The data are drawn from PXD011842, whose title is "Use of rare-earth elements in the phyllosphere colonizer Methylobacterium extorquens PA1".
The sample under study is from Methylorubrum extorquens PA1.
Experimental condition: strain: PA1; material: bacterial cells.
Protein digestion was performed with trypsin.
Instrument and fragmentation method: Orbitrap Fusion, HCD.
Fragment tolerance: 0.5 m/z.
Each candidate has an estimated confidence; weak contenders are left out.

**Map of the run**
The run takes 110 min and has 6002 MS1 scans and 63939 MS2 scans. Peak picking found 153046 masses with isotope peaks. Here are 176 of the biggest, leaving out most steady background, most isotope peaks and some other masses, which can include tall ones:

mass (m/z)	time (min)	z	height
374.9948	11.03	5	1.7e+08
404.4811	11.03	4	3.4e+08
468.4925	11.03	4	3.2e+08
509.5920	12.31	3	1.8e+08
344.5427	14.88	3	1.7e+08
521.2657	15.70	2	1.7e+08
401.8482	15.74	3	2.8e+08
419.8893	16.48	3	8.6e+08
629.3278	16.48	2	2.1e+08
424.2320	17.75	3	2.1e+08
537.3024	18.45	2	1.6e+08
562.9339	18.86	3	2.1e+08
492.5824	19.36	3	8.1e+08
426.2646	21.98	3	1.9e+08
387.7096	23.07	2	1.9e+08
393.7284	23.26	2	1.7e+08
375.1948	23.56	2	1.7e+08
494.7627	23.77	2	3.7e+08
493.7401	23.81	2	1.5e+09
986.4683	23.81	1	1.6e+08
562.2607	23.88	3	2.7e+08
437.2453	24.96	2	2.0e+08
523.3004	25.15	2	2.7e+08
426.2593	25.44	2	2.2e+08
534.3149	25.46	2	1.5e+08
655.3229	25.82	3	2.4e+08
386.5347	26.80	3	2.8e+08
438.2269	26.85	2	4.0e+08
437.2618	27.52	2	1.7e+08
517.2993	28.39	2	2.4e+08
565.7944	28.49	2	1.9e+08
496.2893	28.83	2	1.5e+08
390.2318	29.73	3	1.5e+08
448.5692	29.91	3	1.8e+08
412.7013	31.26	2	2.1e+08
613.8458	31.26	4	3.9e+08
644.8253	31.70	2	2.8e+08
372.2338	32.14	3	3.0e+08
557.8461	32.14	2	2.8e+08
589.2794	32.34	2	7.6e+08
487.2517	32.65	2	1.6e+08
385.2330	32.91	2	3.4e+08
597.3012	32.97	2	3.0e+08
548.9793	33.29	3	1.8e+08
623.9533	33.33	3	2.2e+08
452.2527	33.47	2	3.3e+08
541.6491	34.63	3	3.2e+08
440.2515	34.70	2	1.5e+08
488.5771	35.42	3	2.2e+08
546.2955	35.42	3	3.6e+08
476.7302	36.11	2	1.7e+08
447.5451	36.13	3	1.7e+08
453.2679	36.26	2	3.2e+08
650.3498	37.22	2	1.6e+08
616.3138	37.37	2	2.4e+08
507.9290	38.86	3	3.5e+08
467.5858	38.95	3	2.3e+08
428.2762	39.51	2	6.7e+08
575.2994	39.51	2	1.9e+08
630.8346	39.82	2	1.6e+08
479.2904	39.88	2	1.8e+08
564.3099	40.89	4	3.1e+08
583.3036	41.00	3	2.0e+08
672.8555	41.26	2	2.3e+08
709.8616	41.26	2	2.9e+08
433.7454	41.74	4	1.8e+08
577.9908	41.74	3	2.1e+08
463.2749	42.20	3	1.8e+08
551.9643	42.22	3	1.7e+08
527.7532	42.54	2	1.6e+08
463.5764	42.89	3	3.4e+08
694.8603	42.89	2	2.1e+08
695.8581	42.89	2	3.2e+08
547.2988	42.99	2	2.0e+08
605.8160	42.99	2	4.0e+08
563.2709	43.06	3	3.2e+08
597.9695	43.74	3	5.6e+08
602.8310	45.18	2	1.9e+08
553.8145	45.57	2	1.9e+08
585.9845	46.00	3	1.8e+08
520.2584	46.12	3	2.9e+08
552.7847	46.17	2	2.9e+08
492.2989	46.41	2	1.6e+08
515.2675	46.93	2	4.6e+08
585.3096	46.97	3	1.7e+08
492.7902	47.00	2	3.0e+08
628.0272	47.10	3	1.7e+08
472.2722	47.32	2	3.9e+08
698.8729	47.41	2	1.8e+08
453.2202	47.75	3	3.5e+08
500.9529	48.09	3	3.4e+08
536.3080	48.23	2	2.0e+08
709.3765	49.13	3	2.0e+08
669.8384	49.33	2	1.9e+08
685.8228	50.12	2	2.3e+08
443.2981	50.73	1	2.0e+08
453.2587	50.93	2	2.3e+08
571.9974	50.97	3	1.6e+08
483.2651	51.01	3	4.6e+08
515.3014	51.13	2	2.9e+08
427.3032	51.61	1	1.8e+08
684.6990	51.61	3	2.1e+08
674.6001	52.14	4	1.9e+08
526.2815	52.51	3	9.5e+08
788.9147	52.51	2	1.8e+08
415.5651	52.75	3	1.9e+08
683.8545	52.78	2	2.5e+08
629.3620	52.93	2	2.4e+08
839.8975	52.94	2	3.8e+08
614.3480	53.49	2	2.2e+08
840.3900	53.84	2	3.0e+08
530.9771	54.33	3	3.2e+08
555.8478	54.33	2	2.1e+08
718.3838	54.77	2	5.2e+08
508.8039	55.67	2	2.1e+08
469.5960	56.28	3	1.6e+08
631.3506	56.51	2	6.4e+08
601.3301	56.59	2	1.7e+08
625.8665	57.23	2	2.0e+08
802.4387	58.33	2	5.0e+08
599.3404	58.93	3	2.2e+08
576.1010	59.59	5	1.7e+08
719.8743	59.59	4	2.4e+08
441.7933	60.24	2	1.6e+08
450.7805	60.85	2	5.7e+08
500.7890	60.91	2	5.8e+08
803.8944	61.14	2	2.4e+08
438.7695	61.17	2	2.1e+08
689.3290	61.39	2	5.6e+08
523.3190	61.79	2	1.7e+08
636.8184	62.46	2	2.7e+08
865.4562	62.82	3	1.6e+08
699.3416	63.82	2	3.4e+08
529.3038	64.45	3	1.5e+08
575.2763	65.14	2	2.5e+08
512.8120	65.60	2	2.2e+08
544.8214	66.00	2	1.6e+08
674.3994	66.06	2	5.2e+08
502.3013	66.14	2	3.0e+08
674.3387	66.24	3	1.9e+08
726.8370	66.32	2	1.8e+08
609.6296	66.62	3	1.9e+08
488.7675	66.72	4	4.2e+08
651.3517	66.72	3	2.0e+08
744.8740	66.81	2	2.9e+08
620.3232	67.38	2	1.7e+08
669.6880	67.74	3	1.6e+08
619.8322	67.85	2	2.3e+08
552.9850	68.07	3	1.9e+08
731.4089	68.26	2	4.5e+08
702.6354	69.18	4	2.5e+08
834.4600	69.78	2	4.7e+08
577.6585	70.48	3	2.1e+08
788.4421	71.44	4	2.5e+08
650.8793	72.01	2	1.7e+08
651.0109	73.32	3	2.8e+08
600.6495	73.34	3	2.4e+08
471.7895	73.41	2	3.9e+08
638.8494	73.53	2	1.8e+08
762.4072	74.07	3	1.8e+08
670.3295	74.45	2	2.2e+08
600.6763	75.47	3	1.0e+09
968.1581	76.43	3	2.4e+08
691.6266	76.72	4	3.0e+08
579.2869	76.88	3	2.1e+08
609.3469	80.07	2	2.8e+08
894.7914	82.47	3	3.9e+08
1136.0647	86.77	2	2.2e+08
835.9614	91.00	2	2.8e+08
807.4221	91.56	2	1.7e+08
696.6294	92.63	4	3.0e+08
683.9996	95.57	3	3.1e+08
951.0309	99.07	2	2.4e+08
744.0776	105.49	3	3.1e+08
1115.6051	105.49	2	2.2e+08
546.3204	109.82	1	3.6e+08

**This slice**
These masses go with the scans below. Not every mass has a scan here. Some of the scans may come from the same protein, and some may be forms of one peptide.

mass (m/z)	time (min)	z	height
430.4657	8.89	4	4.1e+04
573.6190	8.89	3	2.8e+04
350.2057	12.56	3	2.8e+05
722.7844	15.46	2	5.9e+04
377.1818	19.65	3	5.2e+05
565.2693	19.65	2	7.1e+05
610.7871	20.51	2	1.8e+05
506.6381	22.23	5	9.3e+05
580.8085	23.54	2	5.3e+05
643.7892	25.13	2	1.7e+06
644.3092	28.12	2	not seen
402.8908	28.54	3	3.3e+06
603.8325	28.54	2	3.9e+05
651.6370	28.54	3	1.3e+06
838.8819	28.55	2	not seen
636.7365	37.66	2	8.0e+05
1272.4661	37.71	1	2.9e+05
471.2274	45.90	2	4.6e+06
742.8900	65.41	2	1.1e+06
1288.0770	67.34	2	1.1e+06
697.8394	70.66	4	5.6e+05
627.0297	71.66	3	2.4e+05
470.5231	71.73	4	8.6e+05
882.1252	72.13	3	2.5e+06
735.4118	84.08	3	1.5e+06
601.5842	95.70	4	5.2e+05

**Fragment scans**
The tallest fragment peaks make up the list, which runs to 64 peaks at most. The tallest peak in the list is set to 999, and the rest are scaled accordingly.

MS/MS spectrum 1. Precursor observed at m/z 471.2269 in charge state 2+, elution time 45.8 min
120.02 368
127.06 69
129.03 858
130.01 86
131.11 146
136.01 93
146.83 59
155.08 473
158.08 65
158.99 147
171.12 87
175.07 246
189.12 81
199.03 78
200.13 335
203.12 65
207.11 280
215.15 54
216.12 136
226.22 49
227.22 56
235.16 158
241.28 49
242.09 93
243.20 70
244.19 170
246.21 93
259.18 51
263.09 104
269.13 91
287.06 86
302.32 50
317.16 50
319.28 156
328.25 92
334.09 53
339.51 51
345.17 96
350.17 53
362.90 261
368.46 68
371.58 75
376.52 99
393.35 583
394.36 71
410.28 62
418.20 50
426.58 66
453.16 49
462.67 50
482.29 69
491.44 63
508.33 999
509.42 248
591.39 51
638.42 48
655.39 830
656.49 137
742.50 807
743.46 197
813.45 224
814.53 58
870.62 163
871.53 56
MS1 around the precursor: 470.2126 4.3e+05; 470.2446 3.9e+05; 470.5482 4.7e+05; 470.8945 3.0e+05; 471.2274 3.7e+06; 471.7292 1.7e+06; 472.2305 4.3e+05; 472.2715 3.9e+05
Annotated peaks: 175.07 -> y1 +R, 246.21 -> y2 +A, 393.35 -> y3 +F, 508.33 -> y4 +D, 655.39 -> y5 +F, 328.25 -> y5²⁺, 742.50 -> y6 +S, 813.45 -> y7 +A, 870.62 -> y8 +G, 129.03 -> b2 +AG, 200.13 -> b3 +A, 287.06 -> b4 +S, 158.08 -> y1-NH3, 638.42 -> y5-NH3, 362.90 -> y6-H2O²⁺, 269.13 -> b4-H2O, 259.18 -> a4, 120.02 -> immonium F, 394.36 -> y3 iso1, 509.42 -> y4 iso1, 656.49 -> y5 iso1, 743.46 -> y6 iso1, 814.53 -> y7 iso1, 871.53 -> y8 iso1
Proposed peptide: AGASFDFAR
Conf.: 99%
Alternatives: none in contention
From: SapC family protein (KEC54_13510, A0AAX3WLK2, Methylorubrum extorquens)

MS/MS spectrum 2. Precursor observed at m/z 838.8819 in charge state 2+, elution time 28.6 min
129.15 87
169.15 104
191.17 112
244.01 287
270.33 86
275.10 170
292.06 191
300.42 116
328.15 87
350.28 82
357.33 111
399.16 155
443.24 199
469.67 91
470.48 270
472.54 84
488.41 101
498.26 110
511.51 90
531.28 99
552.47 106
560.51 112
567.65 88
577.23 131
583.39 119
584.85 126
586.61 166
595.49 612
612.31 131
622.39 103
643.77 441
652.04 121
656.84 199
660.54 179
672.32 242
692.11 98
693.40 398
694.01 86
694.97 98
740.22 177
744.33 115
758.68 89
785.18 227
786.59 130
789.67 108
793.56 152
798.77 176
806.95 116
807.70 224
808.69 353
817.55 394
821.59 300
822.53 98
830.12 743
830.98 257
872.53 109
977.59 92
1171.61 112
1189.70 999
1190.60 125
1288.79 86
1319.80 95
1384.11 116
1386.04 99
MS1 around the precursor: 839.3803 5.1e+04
Annotated peaks: none
Proposed peptide: no reliable match

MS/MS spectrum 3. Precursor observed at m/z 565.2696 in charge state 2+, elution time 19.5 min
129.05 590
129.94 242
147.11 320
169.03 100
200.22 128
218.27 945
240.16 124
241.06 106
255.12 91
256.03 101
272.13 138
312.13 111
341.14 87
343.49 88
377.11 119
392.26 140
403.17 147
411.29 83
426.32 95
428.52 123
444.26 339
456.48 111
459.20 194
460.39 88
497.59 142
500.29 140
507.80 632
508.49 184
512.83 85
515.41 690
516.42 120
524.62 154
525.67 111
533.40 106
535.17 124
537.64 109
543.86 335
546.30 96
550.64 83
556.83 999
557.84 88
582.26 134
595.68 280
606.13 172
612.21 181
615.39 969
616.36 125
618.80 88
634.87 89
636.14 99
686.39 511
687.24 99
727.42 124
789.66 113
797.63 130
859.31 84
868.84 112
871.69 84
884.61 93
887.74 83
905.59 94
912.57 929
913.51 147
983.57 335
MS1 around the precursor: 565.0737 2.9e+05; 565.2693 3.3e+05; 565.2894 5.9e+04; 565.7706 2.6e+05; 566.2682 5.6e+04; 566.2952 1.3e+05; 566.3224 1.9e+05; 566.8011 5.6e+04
Annotated peaks: 147.11 -> y1 +K, 218.27 -> y2 +A, 444.26 -> y4 +PE, 515.41 -> y5 +A, 727.42 -> y7 +PD, 507.80 -> y9²⁺ +RM, 272.13 -> b2 +DR, 403.17 -> b3 +M, 500.29 -> b4 +P, 615.39 -> b5 +D, 686.39 -> b6 +A, 912.57 -> b8 +PE, 983.57 -> b9 +A, 129.05 -> y1-H2O, 200.22 -> y2-H2O, 426.32 -> y4-H2O, 255.12 -> b2-NH3, 516.42 -> y5 iso1, 616.36 -> b5 iso1, 687.24 -> b6 iso1, 913.51 -> b8 iso1
Proposed peptide: DRMPDAPEAK
Conf.: 99%
Alternatives: none in contention
From: Putative ABC transporter putative ATPase, duplicated ATPase domains (TK0001_1170, A0A2N9AKJ5, Methylorubrum extorquens)

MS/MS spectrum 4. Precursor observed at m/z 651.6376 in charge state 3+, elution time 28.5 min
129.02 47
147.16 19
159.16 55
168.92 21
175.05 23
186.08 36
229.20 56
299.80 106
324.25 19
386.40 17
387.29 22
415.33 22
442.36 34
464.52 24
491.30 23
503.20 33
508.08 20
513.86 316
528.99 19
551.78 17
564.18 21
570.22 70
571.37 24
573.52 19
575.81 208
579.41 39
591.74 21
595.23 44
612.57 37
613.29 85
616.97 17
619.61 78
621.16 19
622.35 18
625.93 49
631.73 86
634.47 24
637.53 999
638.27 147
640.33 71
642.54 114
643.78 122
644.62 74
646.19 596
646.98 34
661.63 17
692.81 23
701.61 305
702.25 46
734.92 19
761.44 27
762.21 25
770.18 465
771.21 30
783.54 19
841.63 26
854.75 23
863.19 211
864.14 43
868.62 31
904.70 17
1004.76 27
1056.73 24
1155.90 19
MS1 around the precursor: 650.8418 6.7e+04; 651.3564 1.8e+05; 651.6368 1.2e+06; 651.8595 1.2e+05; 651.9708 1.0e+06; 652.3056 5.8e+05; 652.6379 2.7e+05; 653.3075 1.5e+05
Annotated peaks: 175.05 -> y1 +R, 442.36 -> y4 +PVA, 299.80 -> y5²⁺ +R, 1056.73 -> y10, 579.41 -> y11²⁺ +T, 643.78 -> y12²⁺ +E, 701.61 -> y13²⁺ +D, 770.18 -> y14²⁺ +H, 513.86 -> y14³⁺, 863.19 -> y15²⁺ +W, 575.81 -> y15³⁺, 415.33 -> b3 +[Carbamyl]-GQW, 387.29 -> a3, 159.16 -> immonium W
Proposed peptide: [Carbamyl]-GQWHDETAQGSDRPVAR
Conf.: 60%
Alternatives: another sequence or form (40%)
From: DUF2188 domain-containing protein (KEC54_01345, A0A1P8QLF0, Methylorubrum extorquens), if the peptide is right

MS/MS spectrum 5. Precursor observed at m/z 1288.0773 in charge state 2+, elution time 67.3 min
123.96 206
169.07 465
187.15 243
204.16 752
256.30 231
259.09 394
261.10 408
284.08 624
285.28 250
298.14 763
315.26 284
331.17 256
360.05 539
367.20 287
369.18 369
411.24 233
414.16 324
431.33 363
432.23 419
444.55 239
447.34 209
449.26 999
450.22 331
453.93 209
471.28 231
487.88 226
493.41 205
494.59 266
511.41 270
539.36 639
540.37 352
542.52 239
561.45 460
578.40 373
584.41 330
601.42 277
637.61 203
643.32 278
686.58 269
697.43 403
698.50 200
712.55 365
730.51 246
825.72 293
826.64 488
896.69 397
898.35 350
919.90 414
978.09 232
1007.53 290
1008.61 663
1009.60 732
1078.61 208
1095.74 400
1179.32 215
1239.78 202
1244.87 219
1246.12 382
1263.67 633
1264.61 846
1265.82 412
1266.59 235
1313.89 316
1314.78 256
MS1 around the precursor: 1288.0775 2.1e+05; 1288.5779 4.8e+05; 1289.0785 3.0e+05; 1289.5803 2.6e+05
Annotated peaks: 204.16 -> y2 +NA, 261.10 -> y3 +G, 449.26 -> y5 +TS, 578.40 -> y6 +E, 1008.61 -> y10, 1095.74 -> y11 +S, 1263.67 -> y13 +PA, 539.36 -> b6, 697.43 -> b8 +SA, 825.72 -> b9 +Q, 896.69 -> b10 +A, 187.15 -> y2-NH3, 331.17 -> y4-NH3, 1078.61 -> y11-NH3, 511.41 -> a6, 450.22 -> y5 iso1, 698.50 -> b8 iso1
Proposed peptide: IGAPAESAQADETAPASPADFETSGNA
Conf.: 90%
Alternatives: none in contention
From: SapC family protein (KEC54_13510, A0AAX3WLK2, Methylorubrum extorquens)

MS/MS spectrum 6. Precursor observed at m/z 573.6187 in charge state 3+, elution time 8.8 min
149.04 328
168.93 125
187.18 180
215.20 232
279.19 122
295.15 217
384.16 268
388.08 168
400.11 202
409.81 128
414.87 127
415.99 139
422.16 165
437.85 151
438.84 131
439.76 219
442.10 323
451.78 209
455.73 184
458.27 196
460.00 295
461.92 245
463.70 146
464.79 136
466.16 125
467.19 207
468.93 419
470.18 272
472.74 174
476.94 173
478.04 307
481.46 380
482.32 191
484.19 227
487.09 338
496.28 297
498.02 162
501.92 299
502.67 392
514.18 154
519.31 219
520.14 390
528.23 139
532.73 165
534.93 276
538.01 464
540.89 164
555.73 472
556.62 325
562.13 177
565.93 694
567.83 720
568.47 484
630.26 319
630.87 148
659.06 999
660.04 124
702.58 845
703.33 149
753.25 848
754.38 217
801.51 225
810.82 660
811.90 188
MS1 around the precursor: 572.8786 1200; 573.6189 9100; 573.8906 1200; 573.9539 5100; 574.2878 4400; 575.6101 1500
Annotated peaks: 458.27 -> y8²⁺, 487.09 -> y9²⁺ +G, 565.93 -> y11²⁺ +GT, 630.26 -> y12²⁺ +E, 659.06 -> y13²⁺ +G, 702.58 -> y14²⁺ +S, 468.93 -> y14³⁺, 753.25 -> y15²⁺ +T, 810.82 -> y16²⁺ +D, 215.20 -> b2 +VD, 187.18 -> a2, 567.83 -> p-H2O³⁺
Proposed peptide: VDTSGEGTGGQKAEARR
Conf.: 95%
Alternatives: none in contention
From: Putative ABC transporter putative ATPase, duplicated ATPase domains (TK0001_1170, A0A2N9AKJ5, Methylorubrum extorquens)

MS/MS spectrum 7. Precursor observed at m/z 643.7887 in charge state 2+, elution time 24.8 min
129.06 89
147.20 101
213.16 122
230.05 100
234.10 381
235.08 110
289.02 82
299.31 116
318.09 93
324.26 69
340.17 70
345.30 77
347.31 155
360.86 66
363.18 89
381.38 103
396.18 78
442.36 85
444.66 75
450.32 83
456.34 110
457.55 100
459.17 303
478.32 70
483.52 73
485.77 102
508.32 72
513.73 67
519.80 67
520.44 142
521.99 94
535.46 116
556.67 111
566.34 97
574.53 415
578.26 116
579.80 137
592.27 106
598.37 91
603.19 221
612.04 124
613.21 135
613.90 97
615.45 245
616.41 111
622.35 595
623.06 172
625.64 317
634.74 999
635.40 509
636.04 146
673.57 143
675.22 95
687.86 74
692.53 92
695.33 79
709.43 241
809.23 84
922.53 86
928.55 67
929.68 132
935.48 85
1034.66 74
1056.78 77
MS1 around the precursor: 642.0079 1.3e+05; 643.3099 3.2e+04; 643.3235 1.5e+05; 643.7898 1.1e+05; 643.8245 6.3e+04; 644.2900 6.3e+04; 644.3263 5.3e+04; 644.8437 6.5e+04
Annotated peaks: none
Proposed peptide: unassigned

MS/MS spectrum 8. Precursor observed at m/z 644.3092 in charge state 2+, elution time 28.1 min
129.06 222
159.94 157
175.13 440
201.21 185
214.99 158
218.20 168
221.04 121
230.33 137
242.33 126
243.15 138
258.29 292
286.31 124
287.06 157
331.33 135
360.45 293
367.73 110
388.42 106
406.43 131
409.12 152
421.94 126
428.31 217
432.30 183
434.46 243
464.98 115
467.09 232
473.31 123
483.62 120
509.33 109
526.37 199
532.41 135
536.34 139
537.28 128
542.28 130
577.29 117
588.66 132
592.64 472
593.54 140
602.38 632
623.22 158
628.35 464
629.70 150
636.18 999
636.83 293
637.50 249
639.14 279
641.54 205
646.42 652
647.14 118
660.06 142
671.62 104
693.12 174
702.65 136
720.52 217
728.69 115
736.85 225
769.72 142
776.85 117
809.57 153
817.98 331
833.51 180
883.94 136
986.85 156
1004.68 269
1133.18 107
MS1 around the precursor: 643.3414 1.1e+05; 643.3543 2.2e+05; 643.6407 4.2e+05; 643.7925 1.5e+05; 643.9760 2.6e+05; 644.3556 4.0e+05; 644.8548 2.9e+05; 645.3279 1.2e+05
Annotated peaks: none
Proposed peptide: unknown

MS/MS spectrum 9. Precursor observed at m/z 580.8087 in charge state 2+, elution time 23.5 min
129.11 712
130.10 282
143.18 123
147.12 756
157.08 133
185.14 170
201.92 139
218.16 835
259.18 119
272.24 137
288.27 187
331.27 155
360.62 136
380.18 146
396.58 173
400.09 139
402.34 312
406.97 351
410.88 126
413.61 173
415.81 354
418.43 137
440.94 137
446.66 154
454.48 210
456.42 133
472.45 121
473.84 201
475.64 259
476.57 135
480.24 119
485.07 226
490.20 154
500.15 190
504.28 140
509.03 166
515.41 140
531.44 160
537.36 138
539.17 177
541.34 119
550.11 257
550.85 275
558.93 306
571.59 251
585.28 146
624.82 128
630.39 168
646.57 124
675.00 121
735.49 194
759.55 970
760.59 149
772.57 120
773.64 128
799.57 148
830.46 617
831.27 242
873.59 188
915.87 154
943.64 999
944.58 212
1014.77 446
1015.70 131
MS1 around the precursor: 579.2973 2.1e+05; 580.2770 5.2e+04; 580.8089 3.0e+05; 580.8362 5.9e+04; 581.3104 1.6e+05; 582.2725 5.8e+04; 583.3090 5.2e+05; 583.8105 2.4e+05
Annotated peaks: 147.12 -> y1 +K, 218.16 -> y2 +A, 402.34 -> y4 +AL, 531.44 -> y5 +E, 873.59 -> y9, 515.41 -> y10²⁺ +R, 288.27 -> b2 +MR, 630.39 -> b6, 759.55 -> b7 +E, 830.46 -> b8 +A, 415.81 -> b8²⁺, 943.64 -> b9 +L, 1014.77 -> b10 +A, 129.11 -> y1-H2O, 541.34 -> b5-H2O, 331.27 -> y3 or a3, 760.59 -> b7 iso1, 831.27 -> b8 iso1, 944.58 -> b9 iso1, 1015.70 -> b10 iso1
Proposed peptide: MRAEAAEALAK
Conf.: 99%
Alternatives: none in contention
From: Putative ABC transporter putative ATPase, duplicated ATPase domains (TK0001_1170, A0A2N9AKJ5, Methylorubrum extorquens)

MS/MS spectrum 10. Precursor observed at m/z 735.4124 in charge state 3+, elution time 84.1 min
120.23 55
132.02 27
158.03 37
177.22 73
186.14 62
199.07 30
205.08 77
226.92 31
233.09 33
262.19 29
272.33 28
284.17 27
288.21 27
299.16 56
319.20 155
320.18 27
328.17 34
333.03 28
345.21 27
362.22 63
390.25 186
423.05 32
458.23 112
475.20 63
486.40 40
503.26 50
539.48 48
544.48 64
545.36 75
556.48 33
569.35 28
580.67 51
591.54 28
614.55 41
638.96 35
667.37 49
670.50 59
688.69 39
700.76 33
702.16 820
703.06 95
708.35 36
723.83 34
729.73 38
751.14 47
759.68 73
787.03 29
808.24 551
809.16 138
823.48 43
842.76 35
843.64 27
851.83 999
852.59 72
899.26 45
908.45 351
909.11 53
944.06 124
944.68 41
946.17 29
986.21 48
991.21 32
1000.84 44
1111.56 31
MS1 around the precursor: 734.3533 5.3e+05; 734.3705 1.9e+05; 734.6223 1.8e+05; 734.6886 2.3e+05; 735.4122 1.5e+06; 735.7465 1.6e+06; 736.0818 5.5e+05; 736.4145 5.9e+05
Annotated peaks: 345.21 -> y3 +VAR, 458.23 -> y4 +I, 670.50 -> y6 +VL, 702.16 -> y13²⁺, 808.24 -> y15²⁺ +PD, 851.83 -> y16²⁺ +S, 908.45 -> y17²⁺ +L, 205.08 -> b2 +GF, 319.20 -> b3 +N, 390.25 -> b4 +A, 503.26 -> b5 +L, 328.17 -> y3-NH3, 120.23 -> immonium F
Proposed peptide: GFNALSPDGPIPRPDVLIVAR
Conf.: 99%
Alternatives: none in contention
From: Exodeoxyribonuclease 7 large subunit (xseA, A0AAX3WBZ0, Methylorubrum extorquens)

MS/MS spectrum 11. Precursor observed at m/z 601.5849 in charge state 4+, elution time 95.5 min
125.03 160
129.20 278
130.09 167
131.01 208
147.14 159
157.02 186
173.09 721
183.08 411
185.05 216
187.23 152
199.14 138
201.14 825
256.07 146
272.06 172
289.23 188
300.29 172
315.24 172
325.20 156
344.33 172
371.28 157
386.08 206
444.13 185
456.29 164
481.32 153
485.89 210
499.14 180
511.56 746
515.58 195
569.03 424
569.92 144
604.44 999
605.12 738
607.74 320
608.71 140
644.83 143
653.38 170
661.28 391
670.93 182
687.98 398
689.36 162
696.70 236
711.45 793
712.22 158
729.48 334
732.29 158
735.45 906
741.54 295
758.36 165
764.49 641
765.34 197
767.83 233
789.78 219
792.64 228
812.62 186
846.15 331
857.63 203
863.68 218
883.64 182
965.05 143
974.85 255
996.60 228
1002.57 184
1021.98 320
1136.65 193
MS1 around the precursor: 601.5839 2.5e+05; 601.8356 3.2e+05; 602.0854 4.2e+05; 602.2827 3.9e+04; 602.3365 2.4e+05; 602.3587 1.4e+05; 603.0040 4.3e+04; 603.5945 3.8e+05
Annotated peaks: 147.14 -> y1 +K, 289.23 -> y3 +AA, 792.64 -> y7, 863.68 -> y8 +A, 1021.98 -> y10 +GT, 511.56 -> y10²⁺, 1136.65 -> y11 +D, 569.03 -> y11²⁺, 604.44 -> y12²⁺ +A, 661.28 -> y13²⁺ +L, 696.70 -> y14²⁺ +A, 732.29 -> y15²⁺ +A, 789.78 -> y16²⁺ +D, 846.15 -> y17²⁺ +I, 974.85 -> y19²⁺ +EK, 735.45 -> y22³⁺ +AAI, 764.49 -> y23³⁺ +S, 201.14 -> b2 +LS, 456.29 -> b5 +AAI, 129.20 -> y1-H2O, 173.09 -> a2, 711.45 -> b15-H2O²⁺ or y21³⁺
Proposed peptide: LSAAIEKIDAALADGTAFLKDAAK
Conf.: 99%
Alternatives: none in contention
From: Putative ABC transporter putative ATPase, duplicated ATPase domains (TK0001_1170, A0A2N9AKJ5, Methylorubrum extorquens)

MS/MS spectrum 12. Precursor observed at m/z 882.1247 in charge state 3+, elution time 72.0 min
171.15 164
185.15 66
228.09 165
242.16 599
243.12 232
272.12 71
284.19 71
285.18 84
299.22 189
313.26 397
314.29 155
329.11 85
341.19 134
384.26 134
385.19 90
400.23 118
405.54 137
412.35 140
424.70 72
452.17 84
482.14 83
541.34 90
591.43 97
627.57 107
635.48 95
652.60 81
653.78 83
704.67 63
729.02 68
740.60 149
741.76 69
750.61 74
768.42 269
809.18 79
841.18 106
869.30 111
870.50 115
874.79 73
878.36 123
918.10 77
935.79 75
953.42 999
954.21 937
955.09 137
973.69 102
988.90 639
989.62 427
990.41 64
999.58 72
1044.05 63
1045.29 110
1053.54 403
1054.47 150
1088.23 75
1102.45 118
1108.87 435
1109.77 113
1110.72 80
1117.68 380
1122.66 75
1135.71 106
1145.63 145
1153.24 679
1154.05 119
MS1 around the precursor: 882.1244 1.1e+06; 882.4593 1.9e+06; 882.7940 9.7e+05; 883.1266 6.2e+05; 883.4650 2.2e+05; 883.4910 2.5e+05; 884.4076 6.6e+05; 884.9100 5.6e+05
Annotated peaks: 591.43 -> y5, 973.69 -> y9, 1102.45 -> y10 +E, 869.30 -> y16²⁺, 953.42 -> y18²⁺ +PA, 988.90 -> y19²⁺ +A, 171.15 -> b2 +IG, 242.16 -> b3 +A, 341.19 -> b4 +V, 412.35 -> b5 +A, 740.60 -> b8 +QEA, 935.79 -> b19²⁺, 1044.05 -> y20-H2O²⁺, 313.26 -> a4, 741.76 -> b8 iso1
Proposed peptide: IGAVAQEAPAGPETLHEVVLAADTER
Conf.: 99%
Alternatives: none in contention
From: Putative ABC transporter putative ATPase, duplicated ATPase domains (TK0001_1170, A0A2N9AKJ5, Methylorubrum extorquens)

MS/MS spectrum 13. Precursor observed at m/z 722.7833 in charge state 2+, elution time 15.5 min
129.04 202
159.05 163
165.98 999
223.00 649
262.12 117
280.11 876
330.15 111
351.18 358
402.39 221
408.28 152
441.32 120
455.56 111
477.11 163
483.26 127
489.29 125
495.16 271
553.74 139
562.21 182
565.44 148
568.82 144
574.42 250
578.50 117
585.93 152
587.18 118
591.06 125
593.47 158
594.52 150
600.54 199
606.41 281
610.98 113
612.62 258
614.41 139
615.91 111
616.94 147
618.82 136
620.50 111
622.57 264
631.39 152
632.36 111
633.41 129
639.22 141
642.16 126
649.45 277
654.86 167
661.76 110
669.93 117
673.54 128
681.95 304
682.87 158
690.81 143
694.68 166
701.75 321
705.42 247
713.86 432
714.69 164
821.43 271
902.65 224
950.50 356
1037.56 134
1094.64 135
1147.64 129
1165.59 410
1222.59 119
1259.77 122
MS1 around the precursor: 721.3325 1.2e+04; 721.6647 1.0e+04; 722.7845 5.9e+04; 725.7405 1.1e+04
Annotated peaks: 165.98 -> y1 +M[Oxidation], 223.00 -> y2 +G, 280.11 -> y3 +G, 351.18 -> y4 +A, 408.28 -> y5 +G, 495.16 -> y6 +S, 489.29 -> b4, 633.41 -> b6 +GS, 821.43 -> b8 +GM, 950.50 -> b9 +E, 1037.56 -> b10 +S, 1094.64 -> b11 +G, 1165.59 -> b12 +A, 1222.59 -> b13 +G, 262.12 -> y3-H2O, 1147.64 -> b12-H2O, 129.04 -> a1, 713.86 -> p-H2O²⁺
Proposed peptide: RMNSGSGMESGAGGM[Oxidation]
Conf.: 99%
Alternatives: none in contention
From: Pentapeptide MXKDX repeat protein (BK022_24300, A0A1S1P0P4, Methylorubrum extorquens)

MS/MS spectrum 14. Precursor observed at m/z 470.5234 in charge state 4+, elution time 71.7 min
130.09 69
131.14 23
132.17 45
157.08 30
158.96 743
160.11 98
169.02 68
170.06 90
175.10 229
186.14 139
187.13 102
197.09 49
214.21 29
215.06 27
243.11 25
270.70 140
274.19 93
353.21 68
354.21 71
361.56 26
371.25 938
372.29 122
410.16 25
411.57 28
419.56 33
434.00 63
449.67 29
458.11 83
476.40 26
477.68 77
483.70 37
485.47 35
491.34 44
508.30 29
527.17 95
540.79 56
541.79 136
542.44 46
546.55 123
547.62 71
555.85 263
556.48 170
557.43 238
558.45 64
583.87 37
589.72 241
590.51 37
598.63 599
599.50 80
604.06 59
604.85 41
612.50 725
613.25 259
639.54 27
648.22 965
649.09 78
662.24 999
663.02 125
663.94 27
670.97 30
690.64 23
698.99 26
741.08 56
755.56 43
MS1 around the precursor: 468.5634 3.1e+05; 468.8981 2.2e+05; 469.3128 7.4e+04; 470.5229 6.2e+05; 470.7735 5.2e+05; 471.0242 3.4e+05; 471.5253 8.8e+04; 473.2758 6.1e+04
Annotated peaks: 175.10 -> y1 +R, 274.19 -> y2 +V, 371.25 -> y3 +P, 186.14 -> y3²⁺, 557.43 -> y4 +W, 546.55 -> y13³⁺, 589.72 -> y14³⁺ +E, 243.11 -> b2 +LE, 458.11 -> b7²⁺, 555.85 -> b9²⁺ +PV, 612.50 -> b10²⁺ +L, 662.24 -> b11²⁺ +V, 158.96 -> immonium W, 372.29 -> y3 iso1, 558.45 -> y4 iso1
Proposed peptide: LEDRFPRPVLVWPVR
Conf.: 99%
Alternatives: none in contention
From: Exodeoxyribonuclease 7 large subunit (xseA, A0AAX3WBZ0, Methylorubrum extorquens)

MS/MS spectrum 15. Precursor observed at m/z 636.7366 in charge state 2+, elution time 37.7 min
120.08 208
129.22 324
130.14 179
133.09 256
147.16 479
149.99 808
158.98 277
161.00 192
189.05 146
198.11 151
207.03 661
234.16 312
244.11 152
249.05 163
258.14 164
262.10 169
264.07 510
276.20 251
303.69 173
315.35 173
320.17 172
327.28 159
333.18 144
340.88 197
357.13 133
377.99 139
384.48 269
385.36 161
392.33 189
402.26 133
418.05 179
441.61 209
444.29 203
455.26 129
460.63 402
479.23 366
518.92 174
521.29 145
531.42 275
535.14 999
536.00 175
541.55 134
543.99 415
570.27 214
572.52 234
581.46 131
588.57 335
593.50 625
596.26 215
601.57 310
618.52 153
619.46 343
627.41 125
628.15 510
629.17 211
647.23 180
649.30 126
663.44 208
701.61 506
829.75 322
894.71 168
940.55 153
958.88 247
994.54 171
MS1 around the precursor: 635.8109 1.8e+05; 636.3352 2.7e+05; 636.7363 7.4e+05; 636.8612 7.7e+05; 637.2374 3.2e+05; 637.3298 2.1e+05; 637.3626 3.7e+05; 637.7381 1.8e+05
Annotated peaks: 149.99 -> y1 +M, 207.03 -> y2 +G, 264.07 -> y3 +G, 392.33 -> y5 +GA, 479.23 -> y6 +S, 333.18 -> b3 +MNS, 189.05 -> y2-H2O, 647.23 -> b7-H2O
Proposed peptide: MNSGSGMESGAGGM
Conf.: 90%
Alternatives: none in contention
From: Pentapeptide MXKDX repeat protein (BK022_24300, A0A1S1P0P4, Methylorubrum extorquens)

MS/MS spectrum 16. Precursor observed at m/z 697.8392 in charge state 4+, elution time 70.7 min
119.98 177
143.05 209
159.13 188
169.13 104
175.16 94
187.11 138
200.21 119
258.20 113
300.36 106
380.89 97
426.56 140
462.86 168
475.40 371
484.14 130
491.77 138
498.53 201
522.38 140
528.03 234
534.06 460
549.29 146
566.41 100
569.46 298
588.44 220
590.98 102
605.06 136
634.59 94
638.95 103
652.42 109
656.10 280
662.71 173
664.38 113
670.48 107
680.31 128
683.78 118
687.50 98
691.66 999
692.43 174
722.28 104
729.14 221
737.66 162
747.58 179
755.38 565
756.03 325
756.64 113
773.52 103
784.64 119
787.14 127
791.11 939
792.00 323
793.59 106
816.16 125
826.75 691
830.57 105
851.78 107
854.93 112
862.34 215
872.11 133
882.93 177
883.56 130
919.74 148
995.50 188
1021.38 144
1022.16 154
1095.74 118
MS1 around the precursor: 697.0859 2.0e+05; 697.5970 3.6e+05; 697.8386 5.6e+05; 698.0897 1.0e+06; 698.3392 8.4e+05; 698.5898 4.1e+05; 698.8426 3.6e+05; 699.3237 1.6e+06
Annotated peaks: 175.16 -> y1 +R, 475.40 -> y4 +GGW, 691.66 -> y12²⁺, 755.38 -> y13²⁺ +Q, 791.11 -> y14²⁺ +A, 826.75 -> y15²⁺ +A, 862.34 -> y16²⁺ +A, 919.74 -> y17²⁺ +D, 143.05 -> b2 +AA, 634.59 -> b7, 747.58 -> b8 +L, 534.06 -> b11²⁺ +GFD, 605.06 -> b13²⁺ +AA, 119.98 -> immonium F, 159.13 -> immonium W
Proposed peptide: AAAILHGLGFDAAAQGRPC[Carbamidomethyl]SDFSGGWR
Conf.: 99%
Alternatives: none in contention
From: Putative ABC transporter putative ATPase, duplicated ATPase domains (TK0001_1170, A0A2N9AKJ5, Methylorubrum extorquens)

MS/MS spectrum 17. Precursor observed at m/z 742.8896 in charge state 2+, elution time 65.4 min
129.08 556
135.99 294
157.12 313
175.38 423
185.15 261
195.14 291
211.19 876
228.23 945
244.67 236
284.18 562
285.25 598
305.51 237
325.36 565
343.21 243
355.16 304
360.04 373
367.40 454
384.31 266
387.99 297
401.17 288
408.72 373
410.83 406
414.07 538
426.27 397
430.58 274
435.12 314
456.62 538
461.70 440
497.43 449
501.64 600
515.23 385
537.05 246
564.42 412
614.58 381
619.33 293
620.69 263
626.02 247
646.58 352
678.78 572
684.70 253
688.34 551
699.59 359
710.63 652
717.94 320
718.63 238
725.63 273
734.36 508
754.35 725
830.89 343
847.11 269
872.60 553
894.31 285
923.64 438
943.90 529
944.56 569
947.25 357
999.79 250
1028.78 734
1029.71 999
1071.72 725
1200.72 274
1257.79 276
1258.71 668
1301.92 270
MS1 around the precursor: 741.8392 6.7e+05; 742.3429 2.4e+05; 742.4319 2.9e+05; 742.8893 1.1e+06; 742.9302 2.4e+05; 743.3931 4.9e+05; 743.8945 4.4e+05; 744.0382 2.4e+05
Annotated peaks: 614.58 -> y6, 872.60 -> y8 +EE, 1071.72 -> y11 +GAA, 1200.72 -> y12 +E, 1257.79 -> y13 +G, 228.23 -> b2 +VQ, 285.25 -> b3 +G, 157.12 -> y1-H2O, 725.63 -> y7-H2O, 211.19 -> b2-NH3, 734.36 -> p-H2O²⁺
Proposed peptide: VQGEGAAEEIAAAIR
Conf.: 99%
Alternatives: none in contention
From: Exodeoxyribonuclease 7 large subunit (xseA, A0AAX3WBZ0, Methylorubrum extorquens)

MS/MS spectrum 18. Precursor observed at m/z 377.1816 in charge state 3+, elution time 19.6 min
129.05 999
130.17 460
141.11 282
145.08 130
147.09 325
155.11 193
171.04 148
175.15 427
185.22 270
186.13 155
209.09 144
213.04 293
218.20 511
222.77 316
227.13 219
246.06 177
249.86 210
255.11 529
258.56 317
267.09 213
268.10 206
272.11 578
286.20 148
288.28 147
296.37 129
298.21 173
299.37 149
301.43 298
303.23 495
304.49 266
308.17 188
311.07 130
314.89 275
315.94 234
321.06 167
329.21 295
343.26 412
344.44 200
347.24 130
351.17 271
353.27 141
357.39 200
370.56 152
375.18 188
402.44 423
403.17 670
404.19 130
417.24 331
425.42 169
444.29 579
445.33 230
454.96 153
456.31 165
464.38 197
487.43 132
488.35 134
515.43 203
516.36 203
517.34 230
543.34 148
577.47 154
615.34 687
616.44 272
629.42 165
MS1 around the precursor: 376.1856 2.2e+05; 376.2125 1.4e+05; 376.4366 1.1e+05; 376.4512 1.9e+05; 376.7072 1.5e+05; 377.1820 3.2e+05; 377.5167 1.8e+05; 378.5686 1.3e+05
The same neutral mass as scan 3, in a different charge state and at about the same time. Recurring here: that scan's b2, b3, b5, y1, y2 and y4.
Annotated peaks: 147.09 -> y1 +K, 218.20 -> y2 +A, 347.24 -> y3 +E, 444.29 -> y4 +P, 222.77 -> y4²⁺, 258.56 -> y5²⁺ +A, 272.11 -> b2 +DR, 403.17 -> b3 +M, 615.34 -> b5 +PD, 308.17 -> b5²⁺, 329.21 -> y3-H2O, 255.11 -> b2-NH3, 375.18 -> a3, 404.19 -> b3 iso1, 445.33 -> y4 iso1, 616.44 -> b5 iso1
Proposed peptide: DRMPDAPEAK
Conf.: 99%
Alternatives: none in contention
From: Putative ABC transporter putative ATPase, duplicated ATPase domains (TK0001_1170, A0A2N9AKJ5, Methylorubrum extorquens)

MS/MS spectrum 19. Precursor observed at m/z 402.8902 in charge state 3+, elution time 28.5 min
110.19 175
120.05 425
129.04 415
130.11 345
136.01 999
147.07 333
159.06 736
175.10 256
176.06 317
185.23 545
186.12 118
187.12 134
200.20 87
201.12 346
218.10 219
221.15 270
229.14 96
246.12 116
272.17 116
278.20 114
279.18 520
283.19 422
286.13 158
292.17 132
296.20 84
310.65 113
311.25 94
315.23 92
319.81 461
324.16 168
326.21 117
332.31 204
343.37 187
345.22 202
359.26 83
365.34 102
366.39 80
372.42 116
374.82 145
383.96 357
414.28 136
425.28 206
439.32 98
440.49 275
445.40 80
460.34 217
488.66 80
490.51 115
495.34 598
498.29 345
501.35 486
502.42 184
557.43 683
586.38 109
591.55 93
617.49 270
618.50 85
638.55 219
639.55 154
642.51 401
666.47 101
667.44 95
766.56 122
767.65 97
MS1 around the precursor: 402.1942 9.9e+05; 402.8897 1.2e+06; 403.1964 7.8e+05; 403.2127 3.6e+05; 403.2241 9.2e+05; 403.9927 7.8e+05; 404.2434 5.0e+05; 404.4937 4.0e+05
Annotated peaks: 175.10 -> y1 +R, 246.12 -> y2 +A, 343.37 -> y3 +P, 414.28 -> y4 +A, 501.35 -> y5 +S, 638.55 -> y6 +H, 319.81 -> y6²⁺, 766.56 -> y8 +GA, 383.96 -> y8²⁺, 440.49 -> y9²⁺ +I, 229.14 -> y2-NH3, 185.23 -> a2, 110.19 -> immonium H, 502.42 -> y5 iso1
Proposed peptide: LVDIGAHSAPAR
Conf.: 99%
Alternatives: none in contention
From: Putative ABC transporter putative ATPase, duplicated ATPase domains (TK0001_1170, A0A2N9AKJ5, Methylorubrum extorquens)

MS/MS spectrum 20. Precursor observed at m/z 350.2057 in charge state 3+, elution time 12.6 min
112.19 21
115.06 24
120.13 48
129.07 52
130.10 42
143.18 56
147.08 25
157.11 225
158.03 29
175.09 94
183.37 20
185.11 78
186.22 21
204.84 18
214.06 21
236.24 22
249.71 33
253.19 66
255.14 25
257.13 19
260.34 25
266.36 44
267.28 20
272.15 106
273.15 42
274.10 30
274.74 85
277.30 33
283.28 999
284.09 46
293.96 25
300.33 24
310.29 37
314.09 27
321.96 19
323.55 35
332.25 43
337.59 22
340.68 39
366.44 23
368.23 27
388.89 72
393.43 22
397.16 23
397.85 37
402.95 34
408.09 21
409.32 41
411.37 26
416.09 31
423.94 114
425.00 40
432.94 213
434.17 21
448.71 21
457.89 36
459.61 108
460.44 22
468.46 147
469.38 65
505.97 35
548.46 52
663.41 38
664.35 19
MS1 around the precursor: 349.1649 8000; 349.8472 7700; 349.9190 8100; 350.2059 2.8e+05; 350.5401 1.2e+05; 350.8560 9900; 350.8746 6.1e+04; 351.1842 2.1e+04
Annotated peaks: 175.09 -> y1 +R, 272.15 -> y2 +P, 283.28 -> y4²⁺ +HR, 432.94 -> y7²⁺ +AID, 468.46 -> y8²⁺ +A, 423.94 -> y7-H2O²⁺, 157.11 -> a2 or y1-H2O, 459.61 -> y8-H2O²⁺ or y8-NH3²⁺
Proposed peptide: LAAIDHRPR
Conf.: 99%
Alternatives: none in contention
From: Exodeoxyribonuclease 7 large subunit (xseA, A0AAX3WBZ0, Methylorubrum extorquens)

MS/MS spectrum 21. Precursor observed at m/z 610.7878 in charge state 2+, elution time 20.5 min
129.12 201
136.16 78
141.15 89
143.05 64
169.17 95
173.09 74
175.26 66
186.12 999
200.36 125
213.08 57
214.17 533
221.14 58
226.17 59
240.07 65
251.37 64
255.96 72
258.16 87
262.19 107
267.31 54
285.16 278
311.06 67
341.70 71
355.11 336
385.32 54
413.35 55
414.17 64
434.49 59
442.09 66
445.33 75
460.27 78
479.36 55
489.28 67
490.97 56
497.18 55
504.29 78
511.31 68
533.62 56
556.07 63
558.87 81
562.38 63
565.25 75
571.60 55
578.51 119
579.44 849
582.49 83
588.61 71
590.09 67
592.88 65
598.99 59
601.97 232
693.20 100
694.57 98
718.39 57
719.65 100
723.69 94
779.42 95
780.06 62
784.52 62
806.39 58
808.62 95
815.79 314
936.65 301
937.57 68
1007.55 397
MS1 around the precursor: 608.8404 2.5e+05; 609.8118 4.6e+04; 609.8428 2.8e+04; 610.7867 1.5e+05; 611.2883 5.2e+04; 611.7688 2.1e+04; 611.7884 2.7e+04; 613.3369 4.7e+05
Annotated peaks: 175.26 -> y1 +R, 262.19 -> y2 +S, 579.44 -> y5 +PGY, 694.57 -> y6 +D, 808.62 -> y7 +N, 936.65 -> y9 +GA, 1007.55 -> y10 +A, 504.29 -> y10²⁺, 214.17 -> b2 +NV, 285.16 -> b3 +A, 413.35 -> b5 +GA, 562.38 -> y5-NH3, 267.31 -> b3-H2O, 779.42 -> b9-NH3, 186.12 -> a2, 385.32 -> a5, 601.97 -> p-H2O²⁺, 136.16 -> immonium Y, 937.57 -> y9 iso1
Proposed peptide: NVAGANDPGYSR
Conf.: 99%
Alternatives: none in contention
From: Flagellar hook-associated protein 1 (BK022_25040, A0A1S1NZ14, Methylorubrum extorquens)

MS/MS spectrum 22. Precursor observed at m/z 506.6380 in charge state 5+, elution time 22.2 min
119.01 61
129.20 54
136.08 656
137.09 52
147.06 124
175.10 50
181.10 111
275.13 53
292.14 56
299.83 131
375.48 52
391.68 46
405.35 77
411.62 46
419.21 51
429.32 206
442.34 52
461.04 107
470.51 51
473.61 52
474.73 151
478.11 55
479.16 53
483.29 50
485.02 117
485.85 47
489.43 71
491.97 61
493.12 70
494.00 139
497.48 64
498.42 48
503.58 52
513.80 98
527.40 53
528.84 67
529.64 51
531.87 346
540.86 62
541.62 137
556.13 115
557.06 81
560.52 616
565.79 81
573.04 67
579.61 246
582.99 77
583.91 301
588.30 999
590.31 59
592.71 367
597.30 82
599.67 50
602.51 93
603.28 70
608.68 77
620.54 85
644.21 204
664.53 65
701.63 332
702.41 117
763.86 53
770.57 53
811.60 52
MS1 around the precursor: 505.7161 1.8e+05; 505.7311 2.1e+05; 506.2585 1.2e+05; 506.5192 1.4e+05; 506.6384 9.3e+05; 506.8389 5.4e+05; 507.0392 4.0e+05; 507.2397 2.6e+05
Annotated peaks: 175.10 -> y1 +R, 442.34 -> y4 +PVA, 299.83 -> y5²⁺ +R, 429.32 -> y8²⁺ +GSD, 579.61 -> y11²⁺ +TAQ, 644.21 -> y12²⁺ +E, 701.63 -> y13²⁺ +D, 513.80 -> y14³⁺ +H, 292.14 -> b2 +YQ, 275.13 -> b2-NH3, 136.08 -> immonium Y
Proposed peptide: YQDGRGQWHDETAQGSDRPVAR
Conf.: 99%
Alternatives: none in contention
From: DUF2188 domain-containing protein (KEC54_01345, A0A1P8QLF0, Methylorubrum extorquens)

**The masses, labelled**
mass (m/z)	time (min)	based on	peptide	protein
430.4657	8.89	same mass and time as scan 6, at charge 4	VDTSGEGTGGQKAEARR	Putative ABC transporter putative ATPase, duplicated ATPase domains (A0A2N9AKJ5)
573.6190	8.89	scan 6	VDTSGEGTGGQKAEARR	Putative ABC transporter putative ATPase, duplicated ATPase domains (A0A2N9AKJ5)
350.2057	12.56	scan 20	LAAIDHRPR	xseA
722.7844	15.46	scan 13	RMNSGSGMESGAGGM[Oxidation]	Pentapeptide MXKDX repeat protein (A0A1S1P0P4)
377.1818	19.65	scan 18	DRMPDAPEAK	Putative ABC transporter putative ATPase, duplicated ATPase domains (A0A2N9AKJ5)
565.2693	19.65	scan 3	DRMPDAPEAK	Putative ABC transporter putative ATPase, duplicated ATPase domains (A0A2N9AKJ5)
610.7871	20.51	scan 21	NVAGANDPGYSR	Flagellar hook-associated protein 1 (A0A1S1NZ14)
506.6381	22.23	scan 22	YQDGRGQWHDETAQGSDRPVAR	DUF2188 domain-containing protein (A0A1P8QLF0)
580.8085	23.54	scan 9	MRAEAAEALAK	Putative ABC transporter putative ATPase, duplicated ATPase domains (A0A2N9AKJ5)
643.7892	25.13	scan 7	unassigned	-
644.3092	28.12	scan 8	unassigned	-
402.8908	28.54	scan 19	LVDIGAHSAPAR	Putative ABC transporter putative ATPase, duplicated ATPase domains (A0A2N9AKJ5)
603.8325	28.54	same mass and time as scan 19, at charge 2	LVDIGAHSAPAR	Putative ABC transporter putative ATPase, duplicated ATPase domains (A0A2N9AKJ5)
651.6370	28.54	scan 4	[Carbamyl]-GQWHDETAQGSDRPVAR (uncertain)	DUF2188 domain-containing protein (A0A1P8QLF0), if the peptide is right
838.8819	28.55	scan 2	unassigned	-
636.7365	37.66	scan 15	MNSGSGMESGAGGM	Pentapeptide MXKDX repeat protein (A0A1S1P0P4)
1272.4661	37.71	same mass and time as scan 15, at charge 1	MNSGSGMESGAGGM	Pentapeptide MXKDX repeat protein (A0A1S1P0P4)
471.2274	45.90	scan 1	AGASFDFAR	SapC family protein (A0AAX3WLK2)
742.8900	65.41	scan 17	VQGEGAAEEIAAAIR	xseA
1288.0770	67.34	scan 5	IGAPAESAQADETAPASPADFETSGNA	SapC family protein (A0AAX3WLK2)
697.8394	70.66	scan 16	AAAILHGLGFDAAAQGRPC[Carbamidomethyl]SDFSGGWR	Putative ABC transporter putative ATPase, duplicated ATPase domains (A0A2N9AKJ5)
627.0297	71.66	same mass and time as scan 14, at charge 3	LEDRFPRPVLVWPVR	xseA
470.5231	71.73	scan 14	LEDRFPRPVLVWPVR	xseA
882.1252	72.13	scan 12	IGAVAQEAPAGPETLHEVVLAADTER	Putative ABC transporter putative ATPase, duplicated ATPase domains (A0A2N9AKJ5)
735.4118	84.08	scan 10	GFNALSPDGPIPRPDVLIVAR	xseA
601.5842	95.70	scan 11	LSAAIEKIDAALADGTAFLKDAAK	Putative ABC transporter putative ATPase, duplicated ATPase domains (A0A2N9AKJ5)

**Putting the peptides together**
- Scans 1 and 5: 2 peptides of SapC family protein (KEC54_13510, A0AAX3WLK2, Methylorubrum extorquens). These scans cover residues 26-34 and 240-266 of its 266 residues.
- Scans 3, 6, 9, 11, 12, 16, 18 and 19: 7 peptides of Putative ABC transporter putative ATPase, duplicated ATPase domains (TK0001_1170, A0A2N9AKJ5, Methylorubrum extorquens). These scans cover residues 66-91, 113-151, 397-406, 523-539, 565-588 and 595-605 of its 621 residues.
- Scans 10, 14, 17 and 20: 4 peptides of Exodeoxyribonuclease 7 large subunit (xseA, A0AAX3WBZ0, Methylorubrum extorquens). These scans cover residues 186-236 and 393-401 of its 523 residues.
- Scans 13 and 15: 2 peptides of Pentapeptide MXKDX repeat protein (BK022_24300, A0A1S1P0P4, Methylorubrum extorquens). These scans cover residues 89-103 of its 103 residues.